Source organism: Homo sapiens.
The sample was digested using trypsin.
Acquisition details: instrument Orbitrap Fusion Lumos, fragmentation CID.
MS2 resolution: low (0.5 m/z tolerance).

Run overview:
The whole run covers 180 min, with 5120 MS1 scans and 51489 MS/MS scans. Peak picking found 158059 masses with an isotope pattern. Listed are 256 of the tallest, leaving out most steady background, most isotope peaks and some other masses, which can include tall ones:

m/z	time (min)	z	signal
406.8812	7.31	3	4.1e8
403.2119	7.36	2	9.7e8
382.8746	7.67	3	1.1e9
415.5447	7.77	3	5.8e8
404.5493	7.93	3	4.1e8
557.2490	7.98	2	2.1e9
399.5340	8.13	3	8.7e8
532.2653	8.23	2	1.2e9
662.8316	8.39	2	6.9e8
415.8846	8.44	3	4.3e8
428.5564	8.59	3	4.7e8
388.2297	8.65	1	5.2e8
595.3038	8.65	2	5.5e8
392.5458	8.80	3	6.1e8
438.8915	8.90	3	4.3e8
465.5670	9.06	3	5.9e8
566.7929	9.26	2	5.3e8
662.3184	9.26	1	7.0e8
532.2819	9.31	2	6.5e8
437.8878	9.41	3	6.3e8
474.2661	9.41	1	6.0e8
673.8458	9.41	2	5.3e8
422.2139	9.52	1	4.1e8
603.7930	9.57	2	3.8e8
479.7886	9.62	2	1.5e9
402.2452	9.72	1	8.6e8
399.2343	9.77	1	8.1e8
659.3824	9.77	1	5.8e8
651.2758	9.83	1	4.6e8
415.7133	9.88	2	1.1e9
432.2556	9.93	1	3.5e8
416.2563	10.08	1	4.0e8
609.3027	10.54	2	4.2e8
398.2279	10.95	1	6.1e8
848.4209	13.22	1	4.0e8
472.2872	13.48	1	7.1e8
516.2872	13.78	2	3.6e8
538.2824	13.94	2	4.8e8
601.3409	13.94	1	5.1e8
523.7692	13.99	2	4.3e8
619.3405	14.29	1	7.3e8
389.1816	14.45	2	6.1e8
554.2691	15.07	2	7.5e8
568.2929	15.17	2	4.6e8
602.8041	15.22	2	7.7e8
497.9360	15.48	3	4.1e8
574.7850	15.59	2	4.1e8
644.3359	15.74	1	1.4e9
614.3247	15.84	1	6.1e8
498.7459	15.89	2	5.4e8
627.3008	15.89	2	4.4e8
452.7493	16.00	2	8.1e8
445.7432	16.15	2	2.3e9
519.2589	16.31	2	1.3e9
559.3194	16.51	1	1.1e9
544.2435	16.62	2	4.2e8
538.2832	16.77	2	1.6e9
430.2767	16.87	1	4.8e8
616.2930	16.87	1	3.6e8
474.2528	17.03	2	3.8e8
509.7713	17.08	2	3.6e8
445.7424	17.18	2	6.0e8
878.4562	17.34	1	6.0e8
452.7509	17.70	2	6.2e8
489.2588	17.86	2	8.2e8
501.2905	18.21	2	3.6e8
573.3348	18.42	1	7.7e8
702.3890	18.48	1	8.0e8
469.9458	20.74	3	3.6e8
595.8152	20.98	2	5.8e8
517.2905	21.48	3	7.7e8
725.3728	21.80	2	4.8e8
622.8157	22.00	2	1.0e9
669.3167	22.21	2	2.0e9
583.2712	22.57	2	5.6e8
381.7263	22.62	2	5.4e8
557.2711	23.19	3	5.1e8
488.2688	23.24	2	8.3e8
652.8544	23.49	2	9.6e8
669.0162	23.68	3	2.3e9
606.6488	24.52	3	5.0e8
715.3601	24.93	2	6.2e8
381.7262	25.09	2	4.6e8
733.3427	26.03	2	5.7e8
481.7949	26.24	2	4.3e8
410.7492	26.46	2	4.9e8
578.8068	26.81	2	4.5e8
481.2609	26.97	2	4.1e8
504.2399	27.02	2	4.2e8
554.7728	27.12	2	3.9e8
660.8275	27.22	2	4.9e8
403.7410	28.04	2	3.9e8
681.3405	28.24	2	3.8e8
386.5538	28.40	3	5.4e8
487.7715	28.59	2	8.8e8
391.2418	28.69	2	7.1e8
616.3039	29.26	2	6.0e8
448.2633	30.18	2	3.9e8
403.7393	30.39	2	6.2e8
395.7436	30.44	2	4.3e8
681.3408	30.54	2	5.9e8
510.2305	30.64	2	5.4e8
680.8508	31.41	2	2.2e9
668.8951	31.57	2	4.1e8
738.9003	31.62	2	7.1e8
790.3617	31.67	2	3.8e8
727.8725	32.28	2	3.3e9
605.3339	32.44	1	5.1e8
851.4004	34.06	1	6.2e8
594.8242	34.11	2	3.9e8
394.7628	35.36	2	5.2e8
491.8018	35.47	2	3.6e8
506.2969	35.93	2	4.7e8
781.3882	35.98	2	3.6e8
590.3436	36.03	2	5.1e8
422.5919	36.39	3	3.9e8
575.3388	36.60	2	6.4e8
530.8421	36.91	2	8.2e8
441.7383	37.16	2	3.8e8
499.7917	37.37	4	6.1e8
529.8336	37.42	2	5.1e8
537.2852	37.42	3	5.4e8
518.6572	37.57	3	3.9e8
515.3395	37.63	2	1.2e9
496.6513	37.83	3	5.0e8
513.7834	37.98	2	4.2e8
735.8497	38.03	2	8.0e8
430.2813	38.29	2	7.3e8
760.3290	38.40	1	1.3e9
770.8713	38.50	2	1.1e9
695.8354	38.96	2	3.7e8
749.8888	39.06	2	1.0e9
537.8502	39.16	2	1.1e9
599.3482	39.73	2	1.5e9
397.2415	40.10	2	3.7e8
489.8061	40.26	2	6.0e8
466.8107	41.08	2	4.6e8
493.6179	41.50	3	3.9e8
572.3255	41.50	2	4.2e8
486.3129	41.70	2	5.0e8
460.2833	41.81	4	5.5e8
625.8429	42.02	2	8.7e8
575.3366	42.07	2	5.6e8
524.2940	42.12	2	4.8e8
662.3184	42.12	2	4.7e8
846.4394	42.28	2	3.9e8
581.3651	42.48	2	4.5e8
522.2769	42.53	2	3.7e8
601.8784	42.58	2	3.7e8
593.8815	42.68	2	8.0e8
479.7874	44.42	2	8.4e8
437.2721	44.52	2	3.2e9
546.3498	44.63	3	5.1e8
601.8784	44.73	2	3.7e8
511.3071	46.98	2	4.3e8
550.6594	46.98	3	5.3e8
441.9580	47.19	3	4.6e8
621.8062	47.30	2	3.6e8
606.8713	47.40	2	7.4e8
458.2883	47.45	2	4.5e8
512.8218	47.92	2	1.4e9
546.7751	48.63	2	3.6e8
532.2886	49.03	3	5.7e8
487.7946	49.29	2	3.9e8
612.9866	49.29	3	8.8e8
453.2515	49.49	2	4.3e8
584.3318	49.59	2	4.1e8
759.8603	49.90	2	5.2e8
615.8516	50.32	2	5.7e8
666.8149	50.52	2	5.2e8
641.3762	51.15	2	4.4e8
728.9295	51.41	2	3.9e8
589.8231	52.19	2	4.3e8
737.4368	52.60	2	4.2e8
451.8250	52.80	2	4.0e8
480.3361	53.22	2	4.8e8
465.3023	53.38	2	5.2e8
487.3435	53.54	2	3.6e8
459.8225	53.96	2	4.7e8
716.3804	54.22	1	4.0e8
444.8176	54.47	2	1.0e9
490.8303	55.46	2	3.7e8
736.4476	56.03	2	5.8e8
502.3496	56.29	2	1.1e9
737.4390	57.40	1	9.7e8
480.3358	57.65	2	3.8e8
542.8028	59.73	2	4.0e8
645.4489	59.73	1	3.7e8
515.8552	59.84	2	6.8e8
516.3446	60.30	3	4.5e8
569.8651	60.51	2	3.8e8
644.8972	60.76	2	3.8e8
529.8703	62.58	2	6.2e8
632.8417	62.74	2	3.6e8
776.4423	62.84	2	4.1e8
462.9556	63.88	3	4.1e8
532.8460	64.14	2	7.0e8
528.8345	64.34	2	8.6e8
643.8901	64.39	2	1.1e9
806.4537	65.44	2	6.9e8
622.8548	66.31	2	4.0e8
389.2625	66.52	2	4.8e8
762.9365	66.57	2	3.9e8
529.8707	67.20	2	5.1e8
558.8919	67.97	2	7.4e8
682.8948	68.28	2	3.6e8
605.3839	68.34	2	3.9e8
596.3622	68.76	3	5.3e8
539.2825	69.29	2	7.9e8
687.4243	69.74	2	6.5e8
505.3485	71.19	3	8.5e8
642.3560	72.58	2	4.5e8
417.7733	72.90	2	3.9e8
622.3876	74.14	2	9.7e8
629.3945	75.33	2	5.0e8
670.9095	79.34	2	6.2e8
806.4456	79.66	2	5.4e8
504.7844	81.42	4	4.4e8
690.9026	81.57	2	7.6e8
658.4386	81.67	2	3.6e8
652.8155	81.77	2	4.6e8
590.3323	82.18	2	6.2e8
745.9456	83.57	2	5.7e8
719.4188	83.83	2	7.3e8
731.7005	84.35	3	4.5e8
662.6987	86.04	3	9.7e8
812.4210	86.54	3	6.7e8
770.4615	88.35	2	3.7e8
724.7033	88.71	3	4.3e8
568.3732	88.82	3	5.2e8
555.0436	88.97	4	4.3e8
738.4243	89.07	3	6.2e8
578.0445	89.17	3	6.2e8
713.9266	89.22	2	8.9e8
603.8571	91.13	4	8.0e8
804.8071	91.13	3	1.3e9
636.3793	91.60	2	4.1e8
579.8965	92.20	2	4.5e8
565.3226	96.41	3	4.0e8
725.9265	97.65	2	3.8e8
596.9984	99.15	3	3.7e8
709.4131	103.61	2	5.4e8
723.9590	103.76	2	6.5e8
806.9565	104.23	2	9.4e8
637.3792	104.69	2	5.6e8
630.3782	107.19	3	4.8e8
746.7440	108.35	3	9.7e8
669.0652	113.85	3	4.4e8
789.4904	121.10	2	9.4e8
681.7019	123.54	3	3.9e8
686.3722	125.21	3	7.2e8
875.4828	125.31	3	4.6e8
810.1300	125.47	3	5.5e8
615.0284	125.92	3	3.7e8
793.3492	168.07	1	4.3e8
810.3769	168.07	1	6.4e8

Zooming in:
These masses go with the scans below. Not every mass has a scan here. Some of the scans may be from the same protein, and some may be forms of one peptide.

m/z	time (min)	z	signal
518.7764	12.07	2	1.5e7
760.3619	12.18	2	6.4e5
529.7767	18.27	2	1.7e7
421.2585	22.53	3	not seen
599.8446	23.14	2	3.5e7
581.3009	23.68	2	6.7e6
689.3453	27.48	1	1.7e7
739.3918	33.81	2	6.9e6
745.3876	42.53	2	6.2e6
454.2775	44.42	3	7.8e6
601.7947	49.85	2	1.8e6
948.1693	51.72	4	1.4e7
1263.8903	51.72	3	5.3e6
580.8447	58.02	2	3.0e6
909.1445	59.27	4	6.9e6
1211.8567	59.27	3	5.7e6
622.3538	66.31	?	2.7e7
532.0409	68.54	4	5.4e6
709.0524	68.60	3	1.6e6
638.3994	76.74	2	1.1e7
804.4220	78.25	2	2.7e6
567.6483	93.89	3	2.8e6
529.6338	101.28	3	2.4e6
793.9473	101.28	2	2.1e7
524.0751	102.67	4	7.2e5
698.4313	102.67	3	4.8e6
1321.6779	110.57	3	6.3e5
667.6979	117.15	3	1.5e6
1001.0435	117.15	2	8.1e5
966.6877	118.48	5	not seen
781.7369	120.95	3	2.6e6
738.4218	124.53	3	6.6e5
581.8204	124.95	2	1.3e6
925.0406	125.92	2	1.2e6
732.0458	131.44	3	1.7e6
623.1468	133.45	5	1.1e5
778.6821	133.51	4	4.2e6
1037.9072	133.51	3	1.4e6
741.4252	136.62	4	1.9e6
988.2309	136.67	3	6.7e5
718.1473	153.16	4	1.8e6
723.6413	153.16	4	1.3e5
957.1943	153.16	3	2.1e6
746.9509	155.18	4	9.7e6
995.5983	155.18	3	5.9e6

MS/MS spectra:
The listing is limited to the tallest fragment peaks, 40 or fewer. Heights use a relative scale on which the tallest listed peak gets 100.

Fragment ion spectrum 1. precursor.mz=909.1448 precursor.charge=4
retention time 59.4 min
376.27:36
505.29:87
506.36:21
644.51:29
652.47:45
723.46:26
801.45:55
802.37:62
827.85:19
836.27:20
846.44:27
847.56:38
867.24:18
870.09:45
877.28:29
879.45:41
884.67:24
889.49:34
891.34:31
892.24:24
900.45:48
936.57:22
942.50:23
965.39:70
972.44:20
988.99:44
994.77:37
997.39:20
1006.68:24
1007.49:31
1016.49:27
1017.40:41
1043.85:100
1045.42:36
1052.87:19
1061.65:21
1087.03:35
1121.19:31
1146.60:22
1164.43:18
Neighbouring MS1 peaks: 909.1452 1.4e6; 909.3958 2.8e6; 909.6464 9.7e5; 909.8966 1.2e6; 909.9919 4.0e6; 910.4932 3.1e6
Rank 1: [TMT6plex]-EGQEENETC[Carbamidomethyl]SGGNENQELQDGC[Carbamidomethyl]SEAFEK[TMT6plex] - good
Source protein: Elongation factor-like GTPase 1 (EFL1, Q7Z2Z2)
Annotation: 376.27 is y1, 505.29 is y2, 652.47 is y3, 723.46 is y4, 942.50 is y14++, 1121.19 is y18++, 1164.43 is y19++, 802.37 is b5, 1045.42 is b7, 1146.60 is b8, 997.39 is b16++, 1061.65 is b17++, 1052.87 is b17-H2O++ or b17-NH3++, 506.36 is y2 M+1

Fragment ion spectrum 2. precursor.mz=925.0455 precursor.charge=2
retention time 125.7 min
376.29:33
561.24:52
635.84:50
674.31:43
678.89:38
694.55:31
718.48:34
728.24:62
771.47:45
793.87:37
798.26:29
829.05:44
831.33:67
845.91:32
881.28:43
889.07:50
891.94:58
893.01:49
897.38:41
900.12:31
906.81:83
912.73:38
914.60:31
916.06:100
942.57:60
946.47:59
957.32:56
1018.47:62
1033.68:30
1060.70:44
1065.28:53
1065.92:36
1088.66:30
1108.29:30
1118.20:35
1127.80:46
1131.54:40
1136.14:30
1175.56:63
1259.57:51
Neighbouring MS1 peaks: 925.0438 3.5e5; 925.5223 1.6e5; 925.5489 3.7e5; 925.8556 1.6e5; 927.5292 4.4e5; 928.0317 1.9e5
Rank 1: [TMT6plex]-LSMLSQEIQTLK[TMT6plex] - firm
Source protein: Fasciculation and elongation protein zeta-2 (FEZ2, Q9UHY8)
Annotation: 376.29 is y1, 718.48 is y4, 831.33 is y5, 1088.66 is y7, 1175.56 is y8, 561.24 is b3, 674.31 is b4, 1018.47 is b7, 1131.54 is b8, 1259.57 is b9, 916.06 is parent-H2O++

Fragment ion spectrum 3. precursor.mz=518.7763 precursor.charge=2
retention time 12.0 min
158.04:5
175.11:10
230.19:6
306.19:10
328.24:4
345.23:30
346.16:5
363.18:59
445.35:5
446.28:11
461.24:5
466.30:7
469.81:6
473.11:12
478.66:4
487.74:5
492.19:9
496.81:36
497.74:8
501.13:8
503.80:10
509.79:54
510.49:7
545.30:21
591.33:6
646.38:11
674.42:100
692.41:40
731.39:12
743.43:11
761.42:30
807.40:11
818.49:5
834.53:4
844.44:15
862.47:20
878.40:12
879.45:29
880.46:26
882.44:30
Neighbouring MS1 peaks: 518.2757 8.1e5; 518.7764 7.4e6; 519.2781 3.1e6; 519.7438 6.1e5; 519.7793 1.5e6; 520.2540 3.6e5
Rank 1: [TMT6plex]-DTVESTR - firm
Source protein: Fibronectin type-III domain-containing protein 3A (FNDC3A, Q9Y2H6)
Annotation: 175.11 is y1, 363.18 is y3, 492.19 is y4, 591.33 is y5, 692.41 is y6, 345.23 is b1, 446.28 is b2, 545.30 is b3, 674.42 is b4, 761.42 is b5, 862.47 is b6, 158.04 is y1-NH3, 743.43 is b5-H2O, 844.44 is b6-H2O, 646.38 is a4, 834.53 is a6, 509.79 is parent-H2O++

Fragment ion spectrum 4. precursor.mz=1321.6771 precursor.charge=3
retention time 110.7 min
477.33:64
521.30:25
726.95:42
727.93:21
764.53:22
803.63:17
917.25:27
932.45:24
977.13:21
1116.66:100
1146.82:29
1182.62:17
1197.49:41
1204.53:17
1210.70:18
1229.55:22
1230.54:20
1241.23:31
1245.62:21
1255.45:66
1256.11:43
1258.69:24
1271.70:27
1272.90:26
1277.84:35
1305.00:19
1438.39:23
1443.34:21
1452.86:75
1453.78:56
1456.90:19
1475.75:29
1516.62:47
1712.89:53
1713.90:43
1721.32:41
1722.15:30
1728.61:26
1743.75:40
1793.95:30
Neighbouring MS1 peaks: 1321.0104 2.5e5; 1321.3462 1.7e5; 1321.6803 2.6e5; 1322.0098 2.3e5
Rank 1: [TMT6plex]-QYPANQGQEVEYFVAGTHPYPPGPGVALTADTK[TMT6plex] with an M+2 precursor - good
Source protein: Pleiotropic regulator 1 (PLRG1, O43660)
Annotation: 477.33 is y2, 764.53 is y5, 1258.69 is y11, 1452.86 is y13, 1712.89 is y15, 1721.32 is y31++, 521.30 is b2, 1116.66 is b8, 1245.62 is b9, 1255.45 is b20++, 726.95 is y20+++ or y13++, 1453.78 is y13 M+1, 1713.90 is y15 M+1

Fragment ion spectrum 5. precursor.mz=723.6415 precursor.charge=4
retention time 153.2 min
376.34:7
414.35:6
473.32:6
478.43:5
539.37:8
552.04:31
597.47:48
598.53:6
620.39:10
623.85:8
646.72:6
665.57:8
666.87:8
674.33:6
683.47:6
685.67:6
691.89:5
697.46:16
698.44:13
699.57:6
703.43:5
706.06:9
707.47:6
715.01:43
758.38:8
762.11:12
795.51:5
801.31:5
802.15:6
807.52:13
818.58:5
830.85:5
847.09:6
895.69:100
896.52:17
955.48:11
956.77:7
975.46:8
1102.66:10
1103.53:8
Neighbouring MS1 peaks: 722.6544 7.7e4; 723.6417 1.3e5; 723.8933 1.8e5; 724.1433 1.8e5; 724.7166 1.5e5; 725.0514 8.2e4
Rank 1: [TMT6plex]-NQLIEQFPGIEPWLNQIM[Oxidation]PK[TMT6plex] with a sodium ion in place of a proton (+21.982 Da) (unlocalised) - good
Source protein: Malignant T-cell-amplified sequence 1 (MCTS1, Q9ULC4)
Annotation: 376.34 is y1, 473.32 is y2, 620.39 is y3, 975.46 is y6, 762.11 is y10++, 818.58 is y11++, 847.09 is y12++, 895.69 is y13++, 955.48 is b6, 1102.66 is b7, 552.04 is b7++, 1103.53 is b7 M+1

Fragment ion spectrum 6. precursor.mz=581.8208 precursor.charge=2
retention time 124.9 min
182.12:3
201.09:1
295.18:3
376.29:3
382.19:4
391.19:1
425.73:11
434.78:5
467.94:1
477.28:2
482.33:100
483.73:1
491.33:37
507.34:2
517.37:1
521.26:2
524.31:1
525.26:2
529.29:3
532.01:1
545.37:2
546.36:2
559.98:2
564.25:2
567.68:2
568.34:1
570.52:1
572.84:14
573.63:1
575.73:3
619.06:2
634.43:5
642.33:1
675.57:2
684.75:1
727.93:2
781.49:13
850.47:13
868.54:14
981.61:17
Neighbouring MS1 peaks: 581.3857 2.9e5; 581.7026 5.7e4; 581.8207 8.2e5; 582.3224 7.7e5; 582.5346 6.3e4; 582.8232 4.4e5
Rank 1: [TMT6plex]-QYLFSLY - firm
Source protein: 26S proteasome non-ATPase regulatory subunit 6 (PSMD6, Q15008)
Annotation: 182.12 is y1, 295.18 is y2, 382.19 is y3, 529.29 is y4, 634.43 is b3, 781.49 is b4, 868.54 is b5, 981.61 is b6, 850.47 is b5-H2O, 572.84 is parent-H2O++

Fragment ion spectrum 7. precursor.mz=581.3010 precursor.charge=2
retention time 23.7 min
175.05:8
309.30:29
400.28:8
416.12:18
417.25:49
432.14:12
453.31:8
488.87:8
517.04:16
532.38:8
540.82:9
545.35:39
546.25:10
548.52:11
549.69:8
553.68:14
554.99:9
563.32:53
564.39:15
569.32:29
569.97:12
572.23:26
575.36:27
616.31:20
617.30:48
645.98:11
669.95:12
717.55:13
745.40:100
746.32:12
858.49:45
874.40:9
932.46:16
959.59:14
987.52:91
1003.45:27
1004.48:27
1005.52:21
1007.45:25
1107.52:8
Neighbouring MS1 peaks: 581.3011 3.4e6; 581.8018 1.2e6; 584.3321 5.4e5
Rank 1: [TMT6plex]-GEEAELER - firm
Source protein: FERM domain-containing protein 4A (FRMD4A, Q9P2Q2)
Annotation: 175.05 is y1, 417.25 is y3, 617.30 is y5, 309.30 is y5++, 416.12 is b2, 545.35 is b3, 616.31 is b4, 745.40 is b5, 858.49 is b6, 987.52 is b7, 400.28 is y3-NH3, 572.23 is parent-H2O++

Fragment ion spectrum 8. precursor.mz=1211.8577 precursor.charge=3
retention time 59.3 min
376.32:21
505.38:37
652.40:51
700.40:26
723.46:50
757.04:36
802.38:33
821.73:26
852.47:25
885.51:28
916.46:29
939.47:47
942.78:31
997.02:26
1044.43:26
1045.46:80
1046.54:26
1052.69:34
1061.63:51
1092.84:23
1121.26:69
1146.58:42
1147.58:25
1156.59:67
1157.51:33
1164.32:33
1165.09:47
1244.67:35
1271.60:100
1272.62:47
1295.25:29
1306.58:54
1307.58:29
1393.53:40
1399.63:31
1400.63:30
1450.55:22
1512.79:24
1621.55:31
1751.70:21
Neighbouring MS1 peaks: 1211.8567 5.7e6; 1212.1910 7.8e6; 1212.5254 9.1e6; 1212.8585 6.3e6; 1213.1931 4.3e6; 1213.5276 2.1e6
Same neutral mass as scan 1, in a different charge state and at about the same time. Recurring here: that scan's b17++, y1, y2, y3, y4, y14++, y18++ and y19++.
Rank 1: [TMT6plex]-EGQEENETC[Carbamidomethyl]SGGNENQELQDGC[Carbamidomethyl]SEAFEK[TMT6plex] - firm
Source protein: Elongation factor-like GTPase 1 (EFL1, Q7Z2Z2)
Annotation: 376.32 is y1, 505.38 is y2, 652.40 is y3, 723.46 is y4, 852.47 is y5, 939.47 is y6, 1156.59 is y8, 1271.60 is y9, 1399.63 is y10, 700.40 is y10++, 1512.79 is y11, 757.04 is y11++, 821.73 is y12++, 885.51 is y13++, 942.78 is y14++, 1092.84 is y17++, 1121.26 is y18++, 1164.32 is y19++, 1244.67 is y20++, 1295.25 is y21++, 802.38 is b5, 916.46 is b6, 1045.46 is b7, 1146.58 is b8, 1306.58 is b9, 1393.53 is b10, 1450.55 is b11, 1621.55 is b13, 997.02 is b16++, 1061.63 is b17++, 1052.69 is b17-H2O++, 1046.54 is b7 M+1, 1147.58 is b8 M+1, 1157.51 is y8 M+1, 1272.62 is y9 M+1, 1307.58 is b9 M+1, 1400.63 is y10 M+1

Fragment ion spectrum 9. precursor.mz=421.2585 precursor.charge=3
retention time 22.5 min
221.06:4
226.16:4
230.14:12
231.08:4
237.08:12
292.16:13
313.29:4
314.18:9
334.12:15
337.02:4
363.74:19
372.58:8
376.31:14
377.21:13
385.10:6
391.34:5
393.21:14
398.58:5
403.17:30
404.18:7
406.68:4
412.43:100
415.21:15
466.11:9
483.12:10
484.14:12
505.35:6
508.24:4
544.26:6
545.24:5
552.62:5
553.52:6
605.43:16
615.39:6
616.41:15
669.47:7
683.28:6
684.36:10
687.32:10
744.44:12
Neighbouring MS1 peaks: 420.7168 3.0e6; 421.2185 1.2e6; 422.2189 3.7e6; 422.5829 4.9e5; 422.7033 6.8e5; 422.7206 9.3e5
Rank 1: no peptide assigned

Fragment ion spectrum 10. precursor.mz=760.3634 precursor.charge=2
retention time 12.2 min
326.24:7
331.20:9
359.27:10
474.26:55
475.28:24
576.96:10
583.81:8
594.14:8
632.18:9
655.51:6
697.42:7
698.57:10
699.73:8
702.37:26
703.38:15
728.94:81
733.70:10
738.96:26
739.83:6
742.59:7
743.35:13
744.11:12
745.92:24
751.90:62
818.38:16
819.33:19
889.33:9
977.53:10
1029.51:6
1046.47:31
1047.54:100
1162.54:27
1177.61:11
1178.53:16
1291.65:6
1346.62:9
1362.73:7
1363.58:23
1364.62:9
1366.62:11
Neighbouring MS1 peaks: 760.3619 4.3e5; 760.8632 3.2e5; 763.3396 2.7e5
Rank 1: [TMT6plex]-EDGTGESAGGSPAR - good
Source protein: Syntaphilin (SNPH, O15079)
Annotation: 702.37 is y8, 1046.47 is y12, 359.27 is b1, 474.26 is b2, 632.18 is b4, 818.38 is b6, 1177.61 is b11, 326.24 is y3-NH3, 1029.51 is y12-NH3, 331.20 is a1, 703.38 is y8 M+1

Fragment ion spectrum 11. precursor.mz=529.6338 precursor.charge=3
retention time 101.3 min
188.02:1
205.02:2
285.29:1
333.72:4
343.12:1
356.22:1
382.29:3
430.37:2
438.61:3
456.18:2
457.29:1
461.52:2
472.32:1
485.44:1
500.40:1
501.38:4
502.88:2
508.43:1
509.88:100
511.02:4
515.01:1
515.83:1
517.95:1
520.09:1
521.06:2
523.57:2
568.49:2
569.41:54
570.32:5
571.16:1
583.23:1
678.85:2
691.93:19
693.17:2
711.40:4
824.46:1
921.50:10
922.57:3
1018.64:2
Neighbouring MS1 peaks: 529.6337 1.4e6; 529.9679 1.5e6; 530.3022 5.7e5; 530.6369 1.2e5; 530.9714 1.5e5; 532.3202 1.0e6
Rank 1: [TMT6plex]-EPLPPIQQHIW - firm
Source protein: X-ray repair cross-complementing protein 5 (XRCC5, P13010)
Annotation: 711.40 is y5, 824.46 is y6, 921.50 is y7, 1018.64 is y8, 509.88 is y8++, 569.41 is b3, 333.72 is b4++, 382.29 is b5++, 691.93 is b10++, 523.57 is parent-H2O+++, 570.32 is b3 M+1, 922.57 is y7 M+1

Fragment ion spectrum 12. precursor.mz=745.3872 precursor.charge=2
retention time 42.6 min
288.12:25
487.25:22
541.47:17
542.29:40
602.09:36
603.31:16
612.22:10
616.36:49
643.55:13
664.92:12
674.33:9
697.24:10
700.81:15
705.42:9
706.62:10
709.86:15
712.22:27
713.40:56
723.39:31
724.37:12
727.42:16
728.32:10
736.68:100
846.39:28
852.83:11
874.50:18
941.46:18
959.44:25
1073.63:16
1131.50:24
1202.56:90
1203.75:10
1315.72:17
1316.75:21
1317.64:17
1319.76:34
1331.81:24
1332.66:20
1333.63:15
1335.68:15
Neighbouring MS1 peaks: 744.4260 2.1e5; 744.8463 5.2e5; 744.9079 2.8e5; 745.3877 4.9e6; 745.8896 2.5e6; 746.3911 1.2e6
Rank 1: [TMT6plex]-EQEETINELR - firm
Source protein: Centromere-associated protein E (CENPE, Q02224)
Annotation: 288.12 is y2, 874.50 is y7, 1131.50 is y9, 487.25 is b2, 616.36 is b3, 846.39 is b5, 959.44 is b6, 1073.63 is b7, 1202.56 is b8, 1315.72 is b9, 941.46 is b6-H2O, 727.42 is b4-H2O or y6-H2O, 736.68 is parent-H2O++, 1203.75 is b8 M+1

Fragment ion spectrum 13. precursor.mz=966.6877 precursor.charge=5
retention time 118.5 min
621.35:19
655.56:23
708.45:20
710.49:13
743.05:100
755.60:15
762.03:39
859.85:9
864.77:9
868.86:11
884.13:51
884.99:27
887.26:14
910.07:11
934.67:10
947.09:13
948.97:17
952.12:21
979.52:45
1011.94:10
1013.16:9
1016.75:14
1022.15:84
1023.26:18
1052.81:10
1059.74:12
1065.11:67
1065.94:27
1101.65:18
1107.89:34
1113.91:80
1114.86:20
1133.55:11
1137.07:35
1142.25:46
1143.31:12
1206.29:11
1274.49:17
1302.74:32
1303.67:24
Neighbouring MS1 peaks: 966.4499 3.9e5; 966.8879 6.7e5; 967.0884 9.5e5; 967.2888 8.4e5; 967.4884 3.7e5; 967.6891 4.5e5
Rank 1: [TMT6plex]-MLFSPEEMDLSQEQPLDAQQGPPEPAQESLSGSESK[TMT6plex]PK[TMT6plex] - good
Source protein: Prolyl 3-hydroxylase 1 (P3H1, Q32P28)
Annotation: 1133.55 is y6, 952.12 is y14++, 1016.75 is y15++, 1113.91 is y17++, 1142.25 is y18++, 1206.29 is y19++, 947.09 is y23+++, 979.52 is y24+++, 1022.15 is y25+++, 1107.89 is y27+++, 621.35 is b3, 708.45 is b4, 934.67 is b6, 884.13 is b13++, 1274.49 is b20++, 1302.74 is b21++, 1065.11 is y26+++ or y16++

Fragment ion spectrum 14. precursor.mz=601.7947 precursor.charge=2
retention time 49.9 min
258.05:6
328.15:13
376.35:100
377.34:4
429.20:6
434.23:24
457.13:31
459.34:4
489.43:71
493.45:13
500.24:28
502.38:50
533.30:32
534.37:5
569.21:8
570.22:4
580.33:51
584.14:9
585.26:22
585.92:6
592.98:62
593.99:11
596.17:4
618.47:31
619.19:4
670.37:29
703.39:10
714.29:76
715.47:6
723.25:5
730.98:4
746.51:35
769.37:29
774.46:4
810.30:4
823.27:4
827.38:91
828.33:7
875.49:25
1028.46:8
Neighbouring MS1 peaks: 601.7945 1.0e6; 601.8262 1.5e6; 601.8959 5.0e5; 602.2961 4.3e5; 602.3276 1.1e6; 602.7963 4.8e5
Rank 1: [Acetyl]-AEEGAVAVC[Carbamidomethyl]VR - firm
Source protein: Centromere-associated protein E (CENPE, Q02224)
Annotation: 434.23 is y3, 533.30 is y4, 703.39 is y6, 774.46 is y7, 429.20 is b4, 500.24 is b5, 670.37 is b7, 769.37 is b8, 1028.46 is b10, 592.98 is parent-H2O++, 534.37 is y4 M+1

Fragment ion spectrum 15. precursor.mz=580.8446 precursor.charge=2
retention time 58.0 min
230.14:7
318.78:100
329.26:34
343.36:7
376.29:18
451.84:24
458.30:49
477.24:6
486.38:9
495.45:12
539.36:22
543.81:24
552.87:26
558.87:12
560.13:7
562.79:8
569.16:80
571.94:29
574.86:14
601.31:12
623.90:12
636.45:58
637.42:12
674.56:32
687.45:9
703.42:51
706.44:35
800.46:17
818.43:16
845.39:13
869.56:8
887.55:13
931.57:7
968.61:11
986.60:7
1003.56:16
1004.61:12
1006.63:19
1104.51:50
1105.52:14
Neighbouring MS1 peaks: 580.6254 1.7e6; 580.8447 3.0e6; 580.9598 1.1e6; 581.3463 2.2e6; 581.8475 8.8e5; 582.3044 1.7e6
Rank 1: [TMT6plex]-LDQTLSVR - firm
Source protein: GH3 domain-containing protein (GHDC, Q8N2G8)
Annotation: 703.42 is y6, 818.43 is y7, 458.30 is b2, 687.45 is b4, 800.46 is b5, 887.55 is b6, 986.60 is b7, 869.56 is b6-H2O, 968.61 is b7-H2O, 571.94 is parent-H2O++

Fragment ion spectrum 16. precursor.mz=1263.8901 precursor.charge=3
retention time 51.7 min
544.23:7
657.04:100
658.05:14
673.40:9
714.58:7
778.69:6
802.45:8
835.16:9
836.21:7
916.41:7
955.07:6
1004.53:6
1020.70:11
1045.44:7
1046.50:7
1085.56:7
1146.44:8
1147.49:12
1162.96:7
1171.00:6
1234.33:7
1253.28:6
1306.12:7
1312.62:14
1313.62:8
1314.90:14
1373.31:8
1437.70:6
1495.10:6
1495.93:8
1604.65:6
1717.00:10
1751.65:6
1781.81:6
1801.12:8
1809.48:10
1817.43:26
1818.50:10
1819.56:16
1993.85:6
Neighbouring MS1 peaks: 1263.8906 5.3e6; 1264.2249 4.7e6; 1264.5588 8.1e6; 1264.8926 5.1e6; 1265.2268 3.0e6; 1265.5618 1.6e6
Compared with scan 8, this peptide measures about 156.10 Da heavier. The peaks in common include that scan's b5, b6, b7 and b8. Shifted by that mass, divided by the ion's charge: that scan's y8 to 1312.62 (y9 here), y11++ to 835.16 (y12++ here), y14++ to 1020.70 (y15++ here), y17++ to 1171.00 (y18++ here), y21++ to 1373.31 (y22++ here).
Rank 1: [TMT6plex]-EGQEENETC[Carbamidomethyl]SGGNENQELQDGC[Carbamidomethyl]SEAFEK[TMT6plex]R - good
Source protein: Elongation factor-like GTPase 1 (EFL1, Q7Z2Z2)
Annotation: 1312.62 is y9, 657.04 is y9++, 714.58 is y10++, 835.16 is y12++, 1020.70 is y15++, 1171.00 is y18++, 1373.31 is y22++, 1437.70 is y23++, 1495.10 is y24++, 544.23 is b3, 673.40 is b4, 802.45 is b5, 916.41 is b6, 1045.44 is b7, 1146.44 is b8, 1604.65 is b13-NH3, 1313.62 is y9 M+1

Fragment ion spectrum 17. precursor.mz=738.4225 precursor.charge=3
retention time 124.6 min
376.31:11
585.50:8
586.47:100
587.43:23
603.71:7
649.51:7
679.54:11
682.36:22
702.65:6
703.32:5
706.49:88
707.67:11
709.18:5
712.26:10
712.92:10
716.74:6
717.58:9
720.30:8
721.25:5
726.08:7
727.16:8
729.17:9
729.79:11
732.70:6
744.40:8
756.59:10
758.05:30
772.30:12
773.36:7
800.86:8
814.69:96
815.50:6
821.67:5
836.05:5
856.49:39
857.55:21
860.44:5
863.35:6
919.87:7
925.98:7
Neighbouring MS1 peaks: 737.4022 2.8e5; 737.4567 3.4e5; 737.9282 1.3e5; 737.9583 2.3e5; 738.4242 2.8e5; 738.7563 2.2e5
Rank 1: [TMT6plex]-NQLSALPAC[Carbamidomethyl]LC[Carbamidomethyl]GLPLK[TMT6plex] - good
Source protein: Leucine-rich repeat and calponin homology domain-containing protein 1 (LRCH1, Q9Y2L9)
Annotation: 376.31 is y1, 586.47 is y3, 756.59 is y5, 679.54 is y10++, 585.50 is b3, 856.49 is b6, 649.51 is b10++, 729.79 is b11++, 758.05 is b12++, 814.69 is b13++, 587.43 is y3 M+1, 857.55 is b6 M+1

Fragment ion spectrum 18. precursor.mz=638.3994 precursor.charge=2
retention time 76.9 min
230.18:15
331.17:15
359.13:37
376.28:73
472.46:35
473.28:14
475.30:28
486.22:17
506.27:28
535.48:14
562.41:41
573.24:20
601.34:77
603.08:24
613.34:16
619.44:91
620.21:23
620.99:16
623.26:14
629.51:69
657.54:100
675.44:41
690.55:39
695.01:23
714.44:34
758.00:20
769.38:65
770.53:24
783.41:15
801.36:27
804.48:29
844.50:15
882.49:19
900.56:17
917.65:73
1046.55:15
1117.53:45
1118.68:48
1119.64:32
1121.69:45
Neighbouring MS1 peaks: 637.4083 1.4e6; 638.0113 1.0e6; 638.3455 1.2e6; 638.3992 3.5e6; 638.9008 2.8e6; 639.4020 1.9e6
Rank 1: [TMT6plex]-ELELSVK[TMT6plex] - firm
Source protein: UTP--glucose-1-phosphate uridylyltransferase (UGP2, Q16851) (or a close relative)
Annotation: 376.28 is y1, 475.30 is y2, 562.41 is y3, 675.44 is y4, 804.48 is y5, 917.65 is y6, 359.13 is b1, 472.46 is b2, 601.34 is b3, 714.44 is b4, 801.36 is b5, 900.56 is b6, 783.41 is b5-H2O, 882.49 is b6-H2O, 331.17 is a1, 573.24 is a3, 629.51 is parent-H2O++, 473.28 is b2 M+1

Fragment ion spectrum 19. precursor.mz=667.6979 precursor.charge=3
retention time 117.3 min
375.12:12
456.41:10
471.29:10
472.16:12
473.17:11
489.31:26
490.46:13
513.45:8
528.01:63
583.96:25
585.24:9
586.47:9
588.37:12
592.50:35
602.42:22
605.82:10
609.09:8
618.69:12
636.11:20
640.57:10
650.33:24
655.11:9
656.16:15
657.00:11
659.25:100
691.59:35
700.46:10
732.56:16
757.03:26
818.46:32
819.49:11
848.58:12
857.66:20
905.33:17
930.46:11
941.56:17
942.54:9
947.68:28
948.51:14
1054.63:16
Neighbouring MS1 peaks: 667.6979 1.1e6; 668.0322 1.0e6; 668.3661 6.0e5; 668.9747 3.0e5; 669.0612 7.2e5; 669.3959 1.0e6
Rank 1: [TMT6plex]-LLNQENIESELNSLR - firm
Source protein: Centromere-associated protein E (CENPE, Q02224)
Annotation: 375.12 is y3, 489.31 is y4, 602.42 is y5, 818.46 is y7, 456.41 is b2, 941.56 is b6, 1054.63 is b7, 528.01 is b7++, 592.50 is b8++, 636.11 is b9++, 700.46 is b10++, 757.03 is b11++, 857.66 is b13++, 930.46 is y8-NH3, 691.59 is b10-H2O++, 848.58 is b13-H2O++, 471.29 is y4-H2O or b6++, 819.49 is y7 M+1, 942.54 is b6 M+1

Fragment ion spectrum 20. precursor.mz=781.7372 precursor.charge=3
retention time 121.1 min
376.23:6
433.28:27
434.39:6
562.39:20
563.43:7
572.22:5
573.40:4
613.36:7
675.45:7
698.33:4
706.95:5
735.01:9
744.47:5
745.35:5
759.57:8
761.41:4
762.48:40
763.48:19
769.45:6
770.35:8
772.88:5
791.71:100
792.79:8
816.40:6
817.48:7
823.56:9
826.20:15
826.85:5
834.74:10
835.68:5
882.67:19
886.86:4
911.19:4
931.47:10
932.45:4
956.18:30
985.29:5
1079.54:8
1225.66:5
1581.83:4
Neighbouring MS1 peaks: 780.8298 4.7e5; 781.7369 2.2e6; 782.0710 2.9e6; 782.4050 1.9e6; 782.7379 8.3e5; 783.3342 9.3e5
Rank 1: [TMT6plex]-VENPFDFM[Oxidation]ENISLEGK[TMT6plex] - firm
Source protein: Ribonucleoside-diphosphate reductase subunit M2 (RRM2, P31350)
Annotation: 376.23 is y1, 433.28 is y2, 562.39 is y3, 675.45 is y4, 762.48 is y5, 706.95 is y10++, 572.22 is b3, 816.40 is b5, 931.47 is b6, 1225.66 is b8, 613.36 is b8++, 735.01 is b10++, 1581.83 is b11, 791.71 is b11++, 834.74 is b12++, 956.18 is b14++, 744.47 is y5-H2O, 826.20 is b12-H2O++, 882.67 is b13-H2O++, 434.39 is y2 M+1, 563.43 is y3 M+1, 763.48 is y5 M+1, 932.45 is b6 M+1

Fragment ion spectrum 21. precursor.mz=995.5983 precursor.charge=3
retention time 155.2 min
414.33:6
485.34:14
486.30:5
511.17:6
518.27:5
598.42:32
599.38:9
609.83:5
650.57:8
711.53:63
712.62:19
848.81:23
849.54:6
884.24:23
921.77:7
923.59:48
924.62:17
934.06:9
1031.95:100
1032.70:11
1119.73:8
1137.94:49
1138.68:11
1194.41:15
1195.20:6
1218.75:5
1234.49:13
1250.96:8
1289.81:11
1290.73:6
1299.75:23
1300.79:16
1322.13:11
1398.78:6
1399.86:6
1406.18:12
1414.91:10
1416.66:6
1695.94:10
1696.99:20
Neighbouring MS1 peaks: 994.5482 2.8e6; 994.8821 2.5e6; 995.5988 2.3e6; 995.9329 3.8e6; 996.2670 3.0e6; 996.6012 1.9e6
Rank 1: [TMT6plex]-LAAIIPDPVVAPSIVPVLK[TMT6plex]DEVDR - firm
Source protein: Cleavage stimulation factor subunit 3 (CSTF3, Q12996)
Annotation: 518.27 is y4, 1299.75 is y9, 650.57 is y9++, 1398.78 is y10, 1695.94 is y13, 848.81 is y13++, 884.24 is y14++, 1031.95 is y17++, 1137.94 is y19++, 1194.41 is y20++, 1250.96 is y21++, 1322.13 is y23++, 414.33 is b2, 485.34 is b3, 598.42 is b4, 711.53 is b5, 923.59 is b7, 1119.73 is b9, 1218.75 is b10, 609.83 is b10++, 1289.81 is b11, 1234.49 is b20++, 1406.18 is b23++, 486.30 is b3 M+1, 599.38 is b4 M+1, 712.62 is b5 M+1, 924.62 is b7 M+1, 1290.73 is b11 M+1, 1300.79 is y9 M+1, 1399.86 is y10 M+1

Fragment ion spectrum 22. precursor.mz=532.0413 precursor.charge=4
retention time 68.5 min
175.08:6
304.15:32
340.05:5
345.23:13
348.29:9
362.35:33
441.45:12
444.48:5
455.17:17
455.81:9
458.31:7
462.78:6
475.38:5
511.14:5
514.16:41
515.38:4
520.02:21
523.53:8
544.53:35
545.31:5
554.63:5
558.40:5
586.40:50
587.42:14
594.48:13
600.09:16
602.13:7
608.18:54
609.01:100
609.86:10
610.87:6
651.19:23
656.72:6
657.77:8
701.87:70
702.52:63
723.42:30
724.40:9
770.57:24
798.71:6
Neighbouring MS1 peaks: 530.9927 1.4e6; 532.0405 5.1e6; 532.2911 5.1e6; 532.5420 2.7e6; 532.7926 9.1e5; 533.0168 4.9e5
Rank 1: [TMT6plex]-DIQHWESLK[TMT6plex]PEER - firm
Source protein: Ribonucleoside-diphosphate reductase subunit M2 (RRM2, P31350)
Annotation: 175.08 is y1, 304.15 is y2, 444.48 is y5++, 544.53 is y7++, 609.01 is y8++, 701.87 is y9++, 770.57 is y10++, 514.16 is y10+++, 594.48 is y12+++, 345.23 is b1, 458.31 is b2, 586.40 is b3, 723.42 is b4, 362.35 is b4++, 455.17 is b5++, 520.02 is b6++, 798.71 is b9++, 608.18 is b11+++, 651.19 is b12+++, 600.09 is y8-H2O++, 558.40 is a3, 587.42 is b3 M+1, 724.40 is b4 M+1

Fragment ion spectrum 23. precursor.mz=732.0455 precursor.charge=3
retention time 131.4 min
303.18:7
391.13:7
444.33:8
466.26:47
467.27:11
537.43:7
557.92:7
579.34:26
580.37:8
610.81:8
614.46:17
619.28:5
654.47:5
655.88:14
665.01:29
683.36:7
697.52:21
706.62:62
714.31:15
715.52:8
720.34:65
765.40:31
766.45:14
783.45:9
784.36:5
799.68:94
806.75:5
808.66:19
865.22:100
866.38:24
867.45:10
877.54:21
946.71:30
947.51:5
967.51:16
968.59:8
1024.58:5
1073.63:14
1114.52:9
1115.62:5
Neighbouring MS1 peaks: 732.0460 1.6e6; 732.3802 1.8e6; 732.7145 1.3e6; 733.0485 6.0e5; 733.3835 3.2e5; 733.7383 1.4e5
Rank 1: [TMT6plex]-DVPLETDDLTTWLYQR - firm
Source protein: Acyl-CoA:lysophosphatidylglycerol acyltransferase 1 (LPGAT1, Q92604)
Annotation: 303.18 is y2, 466.26 is y3, 579.34 is y4, 765.40 is y5, 967.51 is y7, 706.62 is y11++, 444.33 is b2, 654.47 is b4, 783.45 is b5, 1114.52 is b8, 557.92 is b8++, 614.46 is b9++, 665.01 is b10++, 808.66 is b12++, 865.22 is b13++, 946.71 is b14++, 697.52 is y11-H2O++, 799.68 is b12-H2O++, 655.88 is y10++ or b10-H2O++, 467.27 is y3 M+1, 580.37 is y4 M+1, 766.45 is y5 M+1, 784.36 is b5 M+1, 968.59 is y7 M+1, 1115.62 is b8 M+1

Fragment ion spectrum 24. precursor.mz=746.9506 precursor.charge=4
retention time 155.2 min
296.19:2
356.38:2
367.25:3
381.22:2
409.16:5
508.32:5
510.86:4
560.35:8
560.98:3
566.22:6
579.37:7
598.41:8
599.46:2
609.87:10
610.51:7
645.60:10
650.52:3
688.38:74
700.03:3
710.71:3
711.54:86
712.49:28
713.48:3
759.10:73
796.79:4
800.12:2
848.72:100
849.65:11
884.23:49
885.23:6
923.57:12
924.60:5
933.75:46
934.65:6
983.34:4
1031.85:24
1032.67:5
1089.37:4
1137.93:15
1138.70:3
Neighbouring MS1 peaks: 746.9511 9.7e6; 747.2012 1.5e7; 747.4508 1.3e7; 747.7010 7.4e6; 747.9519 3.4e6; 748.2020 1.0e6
The same neutral mass as scan 21, at another charge and at about the same time. Recurring here: scan 21's b5, b7, b10++, y9++, y13++, y14++, y17++ and y19++.
Rank 1: [TMT6plex]-LAAIIPDPVVAPSIVPVLK[TMT6plex]DEVDR - good
Source protein: Cleavage stimulation factor subunit 3 (CSTF3, Q12996)
Annotation: 650.52 is y9++, 700.03 is y10++, 800.12 is y12++, 848.72 is y13++, 566.22 is y13+++, 884.23 is y14++, 933.75 is y15++, 983.34 is y16++, 1031.85 is y17++, 688.38 is y17+++, 1089.37 is y18++, 1137.93 is y19++, 759.10 is y19+++, 598.41 is b4, 711.54 is b5, 923.57 is b7, 609.87 is b10++, 645.60 is b11++, 599.46 is b4 M+1, 712.49 is b5 M+1, 924.60 is b7 M+1

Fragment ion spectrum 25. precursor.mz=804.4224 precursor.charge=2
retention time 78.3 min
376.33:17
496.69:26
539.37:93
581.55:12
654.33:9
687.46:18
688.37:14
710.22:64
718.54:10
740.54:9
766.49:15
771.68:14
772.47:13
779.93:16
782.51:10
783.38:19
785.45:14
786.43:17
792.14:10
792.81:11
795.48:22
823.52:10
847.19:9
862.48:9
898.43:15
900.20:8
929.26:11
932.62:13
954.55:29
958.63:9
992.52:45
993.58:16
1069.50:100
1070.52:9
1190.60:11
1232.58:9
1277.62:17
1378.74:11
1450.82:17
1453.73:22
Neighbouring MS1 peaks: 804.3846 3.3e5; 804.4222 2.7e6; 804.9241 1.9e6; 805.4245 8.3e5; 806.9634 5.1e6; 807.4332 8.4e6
Rank 1: [TMT6plex]-TSYELMDYK[TMT6plex] - firm
Source protein: 26S proteasome non-ATPase regulatory subunit 6 (PSMD6, Q15008)
Annotation: 376.33 is y1, 539.37 is y2, 654.33 is y3, 785.45 is y4, 898.43 is y5, 1190.60 is y7, 1277.62 is y8, 710.22 is b4, 823.52 is b5, 954.55 is b6, 1069.50 is b7, 1232.58 is b8, 1070.52 is b7 M+1

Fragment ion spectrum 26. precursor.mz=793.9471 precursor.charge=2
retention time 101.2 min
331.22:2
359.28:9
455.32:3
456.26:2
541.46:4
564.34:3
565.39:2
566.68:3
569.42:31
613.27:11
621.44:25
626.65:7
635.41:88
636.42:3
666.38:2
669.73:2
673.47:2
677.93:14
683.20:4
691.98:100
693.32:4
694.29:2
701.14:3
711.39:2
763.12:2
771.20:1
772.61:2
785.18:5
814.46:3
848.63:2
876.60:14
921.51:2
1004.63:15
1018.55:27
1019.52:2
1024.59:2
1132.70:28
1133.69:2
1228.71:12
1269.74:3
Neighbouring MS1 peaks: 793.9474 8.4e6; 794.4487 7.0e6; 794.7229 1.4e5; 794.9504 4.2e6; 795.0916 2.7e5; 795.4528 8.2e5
The same neutral mass as scan 11, in a different charge state and at about the same time. The peaks in common include scan 11's b3, b10++, y5 and y8.
Rank 1: [TMT6plex]-EPLPPIQQHIW - firm
Source protein: X-ray repair cross-complementing protein 5 (XRCC5, P13010)
Annotation: 455.32 is y3, 711.39 is y5, 1018.55 is y8, 1228.71 is y10, 359.28 is b1, 569.42 is b3, 666.38 is b4, 876.60 is b6, 1004.63 is b7, 1132.70 is b8, 1269.74 is b9, 635.41 is b9++, 691.98 is b10++, 693.32 is y5-H2O, 331.22 is a1, 541.46 is a3, 785.18 is parent-H2O++, 1019.52 is y8 M+1, 1133.69 is b8 M+1

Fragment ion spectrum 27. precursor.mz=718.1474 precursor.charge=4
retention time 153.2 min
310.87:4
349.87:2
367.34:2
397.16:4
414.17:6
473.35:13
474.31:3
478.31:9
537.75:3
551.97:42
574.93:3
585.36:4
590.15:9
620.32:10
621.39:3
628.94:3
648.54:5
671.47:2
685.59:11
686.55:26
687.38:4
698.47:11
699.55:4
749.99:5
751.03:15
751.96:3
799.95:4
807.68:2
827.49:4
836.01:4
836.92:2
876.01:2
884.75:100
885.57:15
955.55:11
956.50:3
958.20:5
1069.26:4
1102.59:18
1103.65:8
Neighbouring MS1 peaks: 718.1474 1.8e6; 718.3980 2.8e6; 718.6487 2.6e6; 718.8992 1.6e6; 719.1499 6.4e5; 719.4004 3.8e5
Against scan 5, the neutral mass is about 21.98 Da lighter. Recurring here: that scan's b6, b7, b7++, y2 and y3. Shifted by that mass, divided by the ion's charge: scan 5's y10++ to 751.03, y11++ to 807.68, y12++ to 836.01, y13++ to 884.75.
Rank 1: [TMT6plex]-NQLIEQFPGIEPWLNQIM[Oxidation]PK[TMT6plex] - firm
Source protein: Malignant T-cell-amplified sequence 1 (MCTS1, Q9ULC4)
Annotation: 473.35 is y2, 620.32 is y3, 310.87 is y3++, 367.34 is y4++, 686.55 is y9++, 751.03 is y10++, 807.68 is y11++, 836.01 is y12++, 884.75 is y13++, 958.20 is y14++, 585.36 is b3, 698.47 is b4, 827.49 is b5, 955.55 is b6, 478.31 is b6++, 1102.59 is b7, 551.97 is b7++, 685.59 is b10++, 749.99 is b11++, 1069.26 is b16++, 474.31 is y2 M+1, 621.39 is y3 M+1, 699.55 is b4 M+1, 956.50 is b6 M+1, 1103.65 is b7 M+1

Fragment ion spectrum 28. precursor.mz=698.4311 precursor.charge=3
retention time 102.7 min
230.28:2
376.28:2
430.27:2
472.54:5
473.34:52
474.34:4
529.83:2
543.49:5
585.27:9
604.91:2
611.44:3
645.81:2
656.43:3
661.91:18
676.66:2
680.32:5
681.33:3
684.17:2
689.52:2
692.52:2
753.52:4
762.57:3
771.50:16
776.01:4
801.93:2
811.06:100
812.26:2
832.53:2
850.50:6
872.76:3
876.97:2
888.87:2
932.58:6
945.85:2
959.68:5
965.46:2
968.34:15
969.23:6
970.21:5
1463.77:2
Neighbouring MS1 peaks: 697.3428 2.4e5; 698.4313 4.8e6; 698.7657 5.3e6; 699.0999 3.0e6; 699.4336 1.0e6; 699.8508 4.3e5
Rank 1: [TMT6plex]-SLLIDTYIK[TMT6plex]DPK[TMT6plex] - firm
Source protein: Ribonucleoside-diphosphate reductase subunit M2 (RRM2, P31350)
Annotation: 376.28 is y1, 473.34 is y2, 529.83 is y5++, 611.44 is y6++, 661.91 is y7++, 776.01 is y9++, 832.53 is y10++, 430.27 is b2, 543.49 is b3, 656.43 is b4, 771.50 is b5, 811.06 is b10++, 850.50 is b11-H2O++, 474.34 is y2 M+1

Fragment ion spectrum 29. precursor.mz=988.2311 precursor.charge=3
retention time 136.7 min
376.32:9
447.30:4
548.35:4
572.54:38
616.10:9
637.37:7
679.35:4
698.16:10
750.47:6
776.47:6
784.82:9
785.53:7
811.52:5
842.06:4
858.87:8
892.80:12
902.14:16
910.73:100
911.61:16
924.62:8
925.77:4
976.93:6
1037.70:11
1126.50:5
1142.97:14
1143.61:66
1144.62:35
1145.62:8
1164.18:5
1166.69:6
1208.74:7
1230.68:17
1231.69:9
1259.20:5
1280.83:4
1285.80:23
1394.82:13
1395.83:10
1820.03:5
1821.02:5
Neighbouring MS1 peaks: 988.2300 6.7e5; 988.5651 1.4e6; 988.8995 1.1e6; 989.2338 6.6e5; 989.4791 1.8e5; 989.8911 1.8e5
Rank 1: [TMT6plex]-QLQVLLLENNPLQSPPAQIC[Carbamidomethyl]TK[TMT6plex] - firm
Source protein: Leucine-rich repeat and calponin homology domain-containing protein 1 (LRCH1, Q9Y2L9)
Annotation: 376.32 is y1, 637.37 is y3, 750.47 is y4, 1143.61 is y8, 572.54 is y8++, 1230.68 is y9, 616.10 is y9++, 784.82 is y12++, 842.06 is y13++, 811.52 is b5, 924.62 is b6, 1037.70 is b7, 1166.69 is b8, 1280.83 is b9, 1394.82 is b10, 698.16 is b10++, 1820.03 is b14, 910.73 is b14++, 925.77 is b6 M+1, 1144.62 is y8 M+1, 1231.69 is y9 M+1, 1395.83 is b10 M+1, 1821.02 is b14 M+1

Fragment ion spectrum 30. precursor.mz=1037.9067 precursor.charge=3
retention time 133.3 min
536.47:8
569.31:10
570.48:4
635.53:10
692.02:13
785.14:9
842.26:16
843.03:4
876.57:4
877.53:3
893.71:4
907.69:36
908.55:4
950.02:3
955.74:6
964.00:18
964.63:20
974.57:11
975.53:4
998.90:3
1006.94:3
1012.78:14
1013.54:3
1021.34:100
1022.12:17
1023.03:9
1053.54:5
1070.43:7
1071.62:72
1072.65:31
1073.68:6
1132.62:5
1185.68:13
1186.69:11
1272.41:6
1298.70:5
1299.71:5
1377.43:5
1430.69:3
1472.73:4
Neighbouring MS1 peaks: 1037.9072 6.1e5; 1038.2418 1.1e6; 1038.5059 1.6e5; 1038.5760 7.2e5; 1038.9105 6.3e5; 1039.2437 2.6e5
Compared with scan 26, the neutral mass is about 1524.82 Da heavier. Shared peaks include that scan's b3, b6, b8, b9++ and b10++.
Rank 1: [TMT6plex]-EPLPPIQQHIWNMLNPPAEVTTK[TMT6plex] - firm
Source protein: X-ray repair cross-complementing protein 5 (XRCC5, P13010)
Annotation: 974.57 is y7, 1071.62 is y8, 536.47 is y8++, 1185.68 is y9, 1298.70 is y10, 1272.41 is y20++, 1377.43 is y22++, 569.31 is b3, 876.57 is b6, 1132.62 is b8, 635.53 is b9++, 692.02 is b10++, 785.14 is b11++, 842.26 is b12++, 907.69 is b13++, 964.00 is b14++, 1021.34 is b15++, 1053.54 is y8-H2O, 570.48 is b3 M+1, 975.53 is y7 M+1, 1072.65 is y8 M+1, 1186.69 is y9 M+1

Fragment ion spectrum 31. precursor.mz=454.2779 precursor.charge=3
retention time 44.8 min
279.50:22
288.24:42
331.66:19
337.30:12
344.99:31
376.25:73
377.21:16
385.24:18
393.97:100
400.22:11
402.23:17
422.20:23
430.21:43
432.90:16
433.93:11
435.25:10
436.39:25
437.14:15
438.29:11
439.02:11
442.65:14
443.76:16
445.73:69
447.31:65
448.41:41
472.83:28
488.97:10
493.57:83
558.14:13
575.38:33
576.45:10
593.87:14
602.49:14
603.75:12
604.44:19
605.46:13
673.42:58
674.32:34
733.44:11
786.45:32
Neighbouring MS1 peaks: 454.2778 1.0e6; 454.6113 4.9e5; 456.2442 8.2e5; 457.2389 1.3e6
Rank 1: [TMT6plex]-VSEQLQAK[TMT6plex] - firm
Source protein: G2/mitotic-specific cyclin-B1 (CCNB1, P14635)
Annotation: 376.25 is y1, 447.31 is y2, 575.38 is y3, 288.24 is y3++, 344.99 is y4++, 673.42 is b4, 337.30 is b4++, 786.45 is b5, 393.97 is b5++, 493.57 is b7++, 377.21 is y1 M+1, 576.45 is y3 M+1

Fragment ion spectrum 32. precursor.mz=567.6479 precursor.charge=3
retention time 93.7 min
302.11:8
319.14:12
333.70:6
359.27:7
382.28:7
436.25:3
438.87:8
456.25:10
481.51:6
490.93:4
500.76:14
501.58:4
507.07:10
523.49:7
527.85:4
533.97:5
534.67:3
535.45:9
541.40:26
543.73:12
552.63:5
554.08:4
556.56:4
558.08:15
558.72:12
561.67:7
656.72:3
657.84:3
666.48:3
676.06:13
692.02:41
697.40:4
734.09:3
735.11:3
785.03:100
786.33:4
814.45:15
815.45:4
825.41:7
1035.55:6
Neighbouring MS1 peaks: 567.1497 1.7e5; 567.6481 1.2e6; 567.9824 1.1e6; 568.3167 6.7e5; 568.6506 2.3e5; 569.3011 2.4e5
Relative to scan 26, this peptide measures about 114.04 Da heavier. Shared peaks include scan 26's b1, b4 and b10++. Moved by the same mass: scan 26's y5 to 825.41 (y6 here).
Rank 1: [TMT6plex]-EPLPPIQQHIWN - firm
Source protein: X-ray repair cross-complementing protein 5 (XRCC5, P13010)
Annotation: 319.14 is y2, 697.40 is y5, 825.41 is y6, 1035.55 is y8, 359.27 is b1, 456.25 is b2, 666.48 is b4, 438.87 is b6++, 692.02 is b10++, 785.03 is b11++, 302.11 is y2-NH3, 541.40 is a3, 558.08 is b8-H2O++ or y9-H2O++

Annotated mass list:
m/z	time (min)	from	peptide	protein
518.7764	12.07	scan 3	[TMT6plex]-DTVESTR	FNDC3A
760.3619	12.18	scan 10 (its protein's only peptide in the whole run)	[TMT6plex]-EDGTGESAGGSPAR	SNPH (rests on one peptide)
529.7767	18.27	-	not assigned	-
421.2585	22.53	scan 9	not assigned	-
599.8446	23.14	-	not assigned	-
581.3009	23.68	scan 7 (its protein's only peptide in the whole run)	[TMT6plex]-GEEAELER	FRMD4A (rests on one peptide)
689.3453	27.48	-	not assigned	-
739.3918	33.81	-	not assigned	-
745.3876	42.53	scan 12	[TMT6plex]-EQEETINELR	CENPE
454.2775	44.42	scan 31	[TMT6plex]-VSEQLQAK[TMT6plex]	CCNB1
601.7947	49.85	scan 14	[Acetyl]-AEEGAVAVC[Carbamidomethyl]VR	CENPE
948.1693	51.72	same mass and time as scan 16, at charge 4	[TMT6plex]-EGQEENETC[Carbamidomethyl]SGGNENQELQDGC[Carbamidomethyl]SEAFEK[TMT6plex]R	EFL1
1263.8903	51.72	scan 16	[TMT6plex]-EGQEENETC[Carbamidomethyl]SGGNENQELQDGC[Carbamidomethyl]SEAFEK[TMT6plex]R	EFL1
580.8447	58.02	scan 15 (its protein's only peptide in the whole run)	[TMT6plex]-LDQTLSVR	GHDC (rests on one peptide)
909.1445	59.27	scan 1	[TMT6plex]-EGQEENETC[Carbamidomethyl]SGGNENQELQDGC[Carbamidomethyl]SEAFEK[TMT6plex]	EFL1
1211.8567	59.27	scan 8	[TMT6plex]-EGQEENETC[Carbamidomethyl]SGGNENQELQDGC[Carbamidomethyl]SEAFEK[TMT6plex]	EFL1
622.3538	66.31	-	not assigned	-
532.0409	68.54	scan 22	[TMT6plex]-DIQHWESLK[TMT6plex]PEER	RRM2
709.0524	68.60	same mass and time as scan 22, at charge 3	[TMT6plex]-DIQHWESLK[TMT6plex]PEER	RRM2
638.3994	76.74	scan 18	[TMT6plex]-ELELSVK[TMT6plex]	UGP2 (or a close relative)
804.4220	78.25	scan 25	[TMT6plex]-TSYELMDYK[TMT6plex]	PSMD6
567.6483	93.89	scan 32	[TMT6plex]-EPLPPIQQHIWN	XRCC5
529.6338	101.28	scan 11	[TMT6plex]-EPLPPIQQHIW	XRCC5
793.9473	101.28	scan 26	[TMT6plex]-EPLPPIQQHIW	XRCC5
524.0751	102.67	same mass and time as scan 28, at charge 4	[TMT6plex]-SLLIDTYIK[TMT6plex]DPK[TMT6plex]	RRM2
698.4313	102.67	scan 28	[TMT6plex]-SLLIDTYIK[TMT6plex]DPK[TMT6plex]	RRM2
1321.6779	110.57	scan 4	[TMT6plex]-QYPANQGQEVEYFVAGTHPYPPGPGVALTADTK[TMT6plex] with an M+2 precursor	PLRG1
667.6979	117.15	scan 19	[TMT6plex]-LLNQENIESELNSLR	CENPE
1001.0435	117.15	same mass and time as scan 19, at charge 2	[TMT6plex]-LLNQENIESELNSLR	CENPE
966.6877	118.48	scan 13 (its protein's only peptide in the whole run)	[TMT6plex]-MLFSPEEMDLSQEQPLDAQQGPPEPAQESLSGSESK[TMT6plex]PK[TMT6plex]	P3H1 (rests on one peptide)
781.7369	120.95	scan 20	[TMT6plex]-VENPFDFM[Oxidation]ENISLEGK[TMT6plex]	RRM2
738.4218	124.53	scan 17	[TMT6plex]-NQLSALPAC[Carbamidomethyl]LC[Carbamidomethyl]GLPLK[TMT6plex]	LRCH1
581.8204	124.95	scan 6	[TMT6plex]-QYLFSLY	PSMD6
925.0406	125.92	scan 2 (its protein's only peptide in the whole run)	[TMT6plex]-LSMLSQEIQTLK[TMT6plex]	FEZ2 (rests on one peptide)
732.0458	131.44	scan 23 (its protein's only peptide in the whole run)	[TMT6plex]-DVPLETDDLTTWLYQR	LPGAT1 (rests on one peptide)
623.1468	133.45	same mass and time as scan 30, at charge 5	[TMT6plex]-EPLPPIQQHIWNMLNPPAEVTTK[TMT6plex]	XRCC5
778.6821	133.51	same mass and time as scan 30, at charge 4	[TMT6plex]-EPLPPIQQHIWNMLNPPAEVTTK[TMT6plex]	XRCC5
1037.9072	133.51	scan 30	[TMT6plex]-EPLPPIQQHIWNMLNPPAEVTTK[TMT6plex]	XRCC5
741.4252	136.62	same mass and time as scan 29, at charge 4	[TMT6plex]-QLQVLLLENNPLQSPPAQIC[Carbamidomethyl]TK[TMT6plex]	LRCH1
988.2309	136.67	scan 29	[TMT6plex]-QLQVLLLENNPLQSPPAQIC[Carbamidomethyl]TK[TMT6plex]	LRCH1
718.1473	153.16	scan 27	[TMT6plex]-NQLIEQFPGIEPWLNQIM[Oxidation]PK[TMT6plex]	MCTS1
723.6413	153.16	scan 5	[TMT6plex]-NQLIEQFPGIEPWLNQIM[Oxidation]PK[TMT6plex] with a sodium ion in place of a proton (+21.982 Da) (unlocalised)	MCTS1
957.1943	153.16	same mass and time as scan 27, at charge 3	[TMT6plex]-NQLIEQFPGIEPWLNQIM[Oxidation]PK[TMT6plex]	MCTS1
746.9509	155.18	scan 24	[TMT6plex]-LAAIIPDPVVAPSIVPVLK[TMT6plex]DEVDR	CSTF3
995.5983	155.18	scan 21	[TMT6plex]-LAAIIPDPVVAPSIVPVLK[TMT6plex]DEVDR	CSTF3

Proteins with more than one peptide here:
- Scans 1, 8 and 16: 2 peptides of Elongation factor-like GTPase 1 (EFL1, Q7Z2Z2). These scans cover residues 913-941 of its 1120 residues.
- Scans 6 and 25: 2 peptides of 26S proteasome non-ATPase regulatory subunit 6 (PSMD6, Q15008). These scans cover residues 209-217 and 258-264 of its 389 residues.
- Scans 11, 26, 30 and 32: 3 peptides of X-ray repair cross-complementing protein 5 (XRCC5, P13010). These scans cover residues 503-525 of its 732 residues.
- Scans 12, 14 and 19: 3 peptides of Centromere-associated protein E (CENPE, Q02224). These scans cover residues 2-12, 490-504 and 1488-1497 of its 2701 residues.
- Scans 17 and 29: 2 peptides of Leucine-rich repeat and calponin homology domain-containing protein 1 (LRCH1, Q9Y2L9). These scans cover residues 153-168 and 257-278 of its 728 residues.
- Scans 20, 22 and 28: 3 peptides of Ribonucleoside-diphosphate reductase subunit M2 (RRM2, P31350). These scans cover residues 112-124, 177-188 and 343-358 of its 389 residues.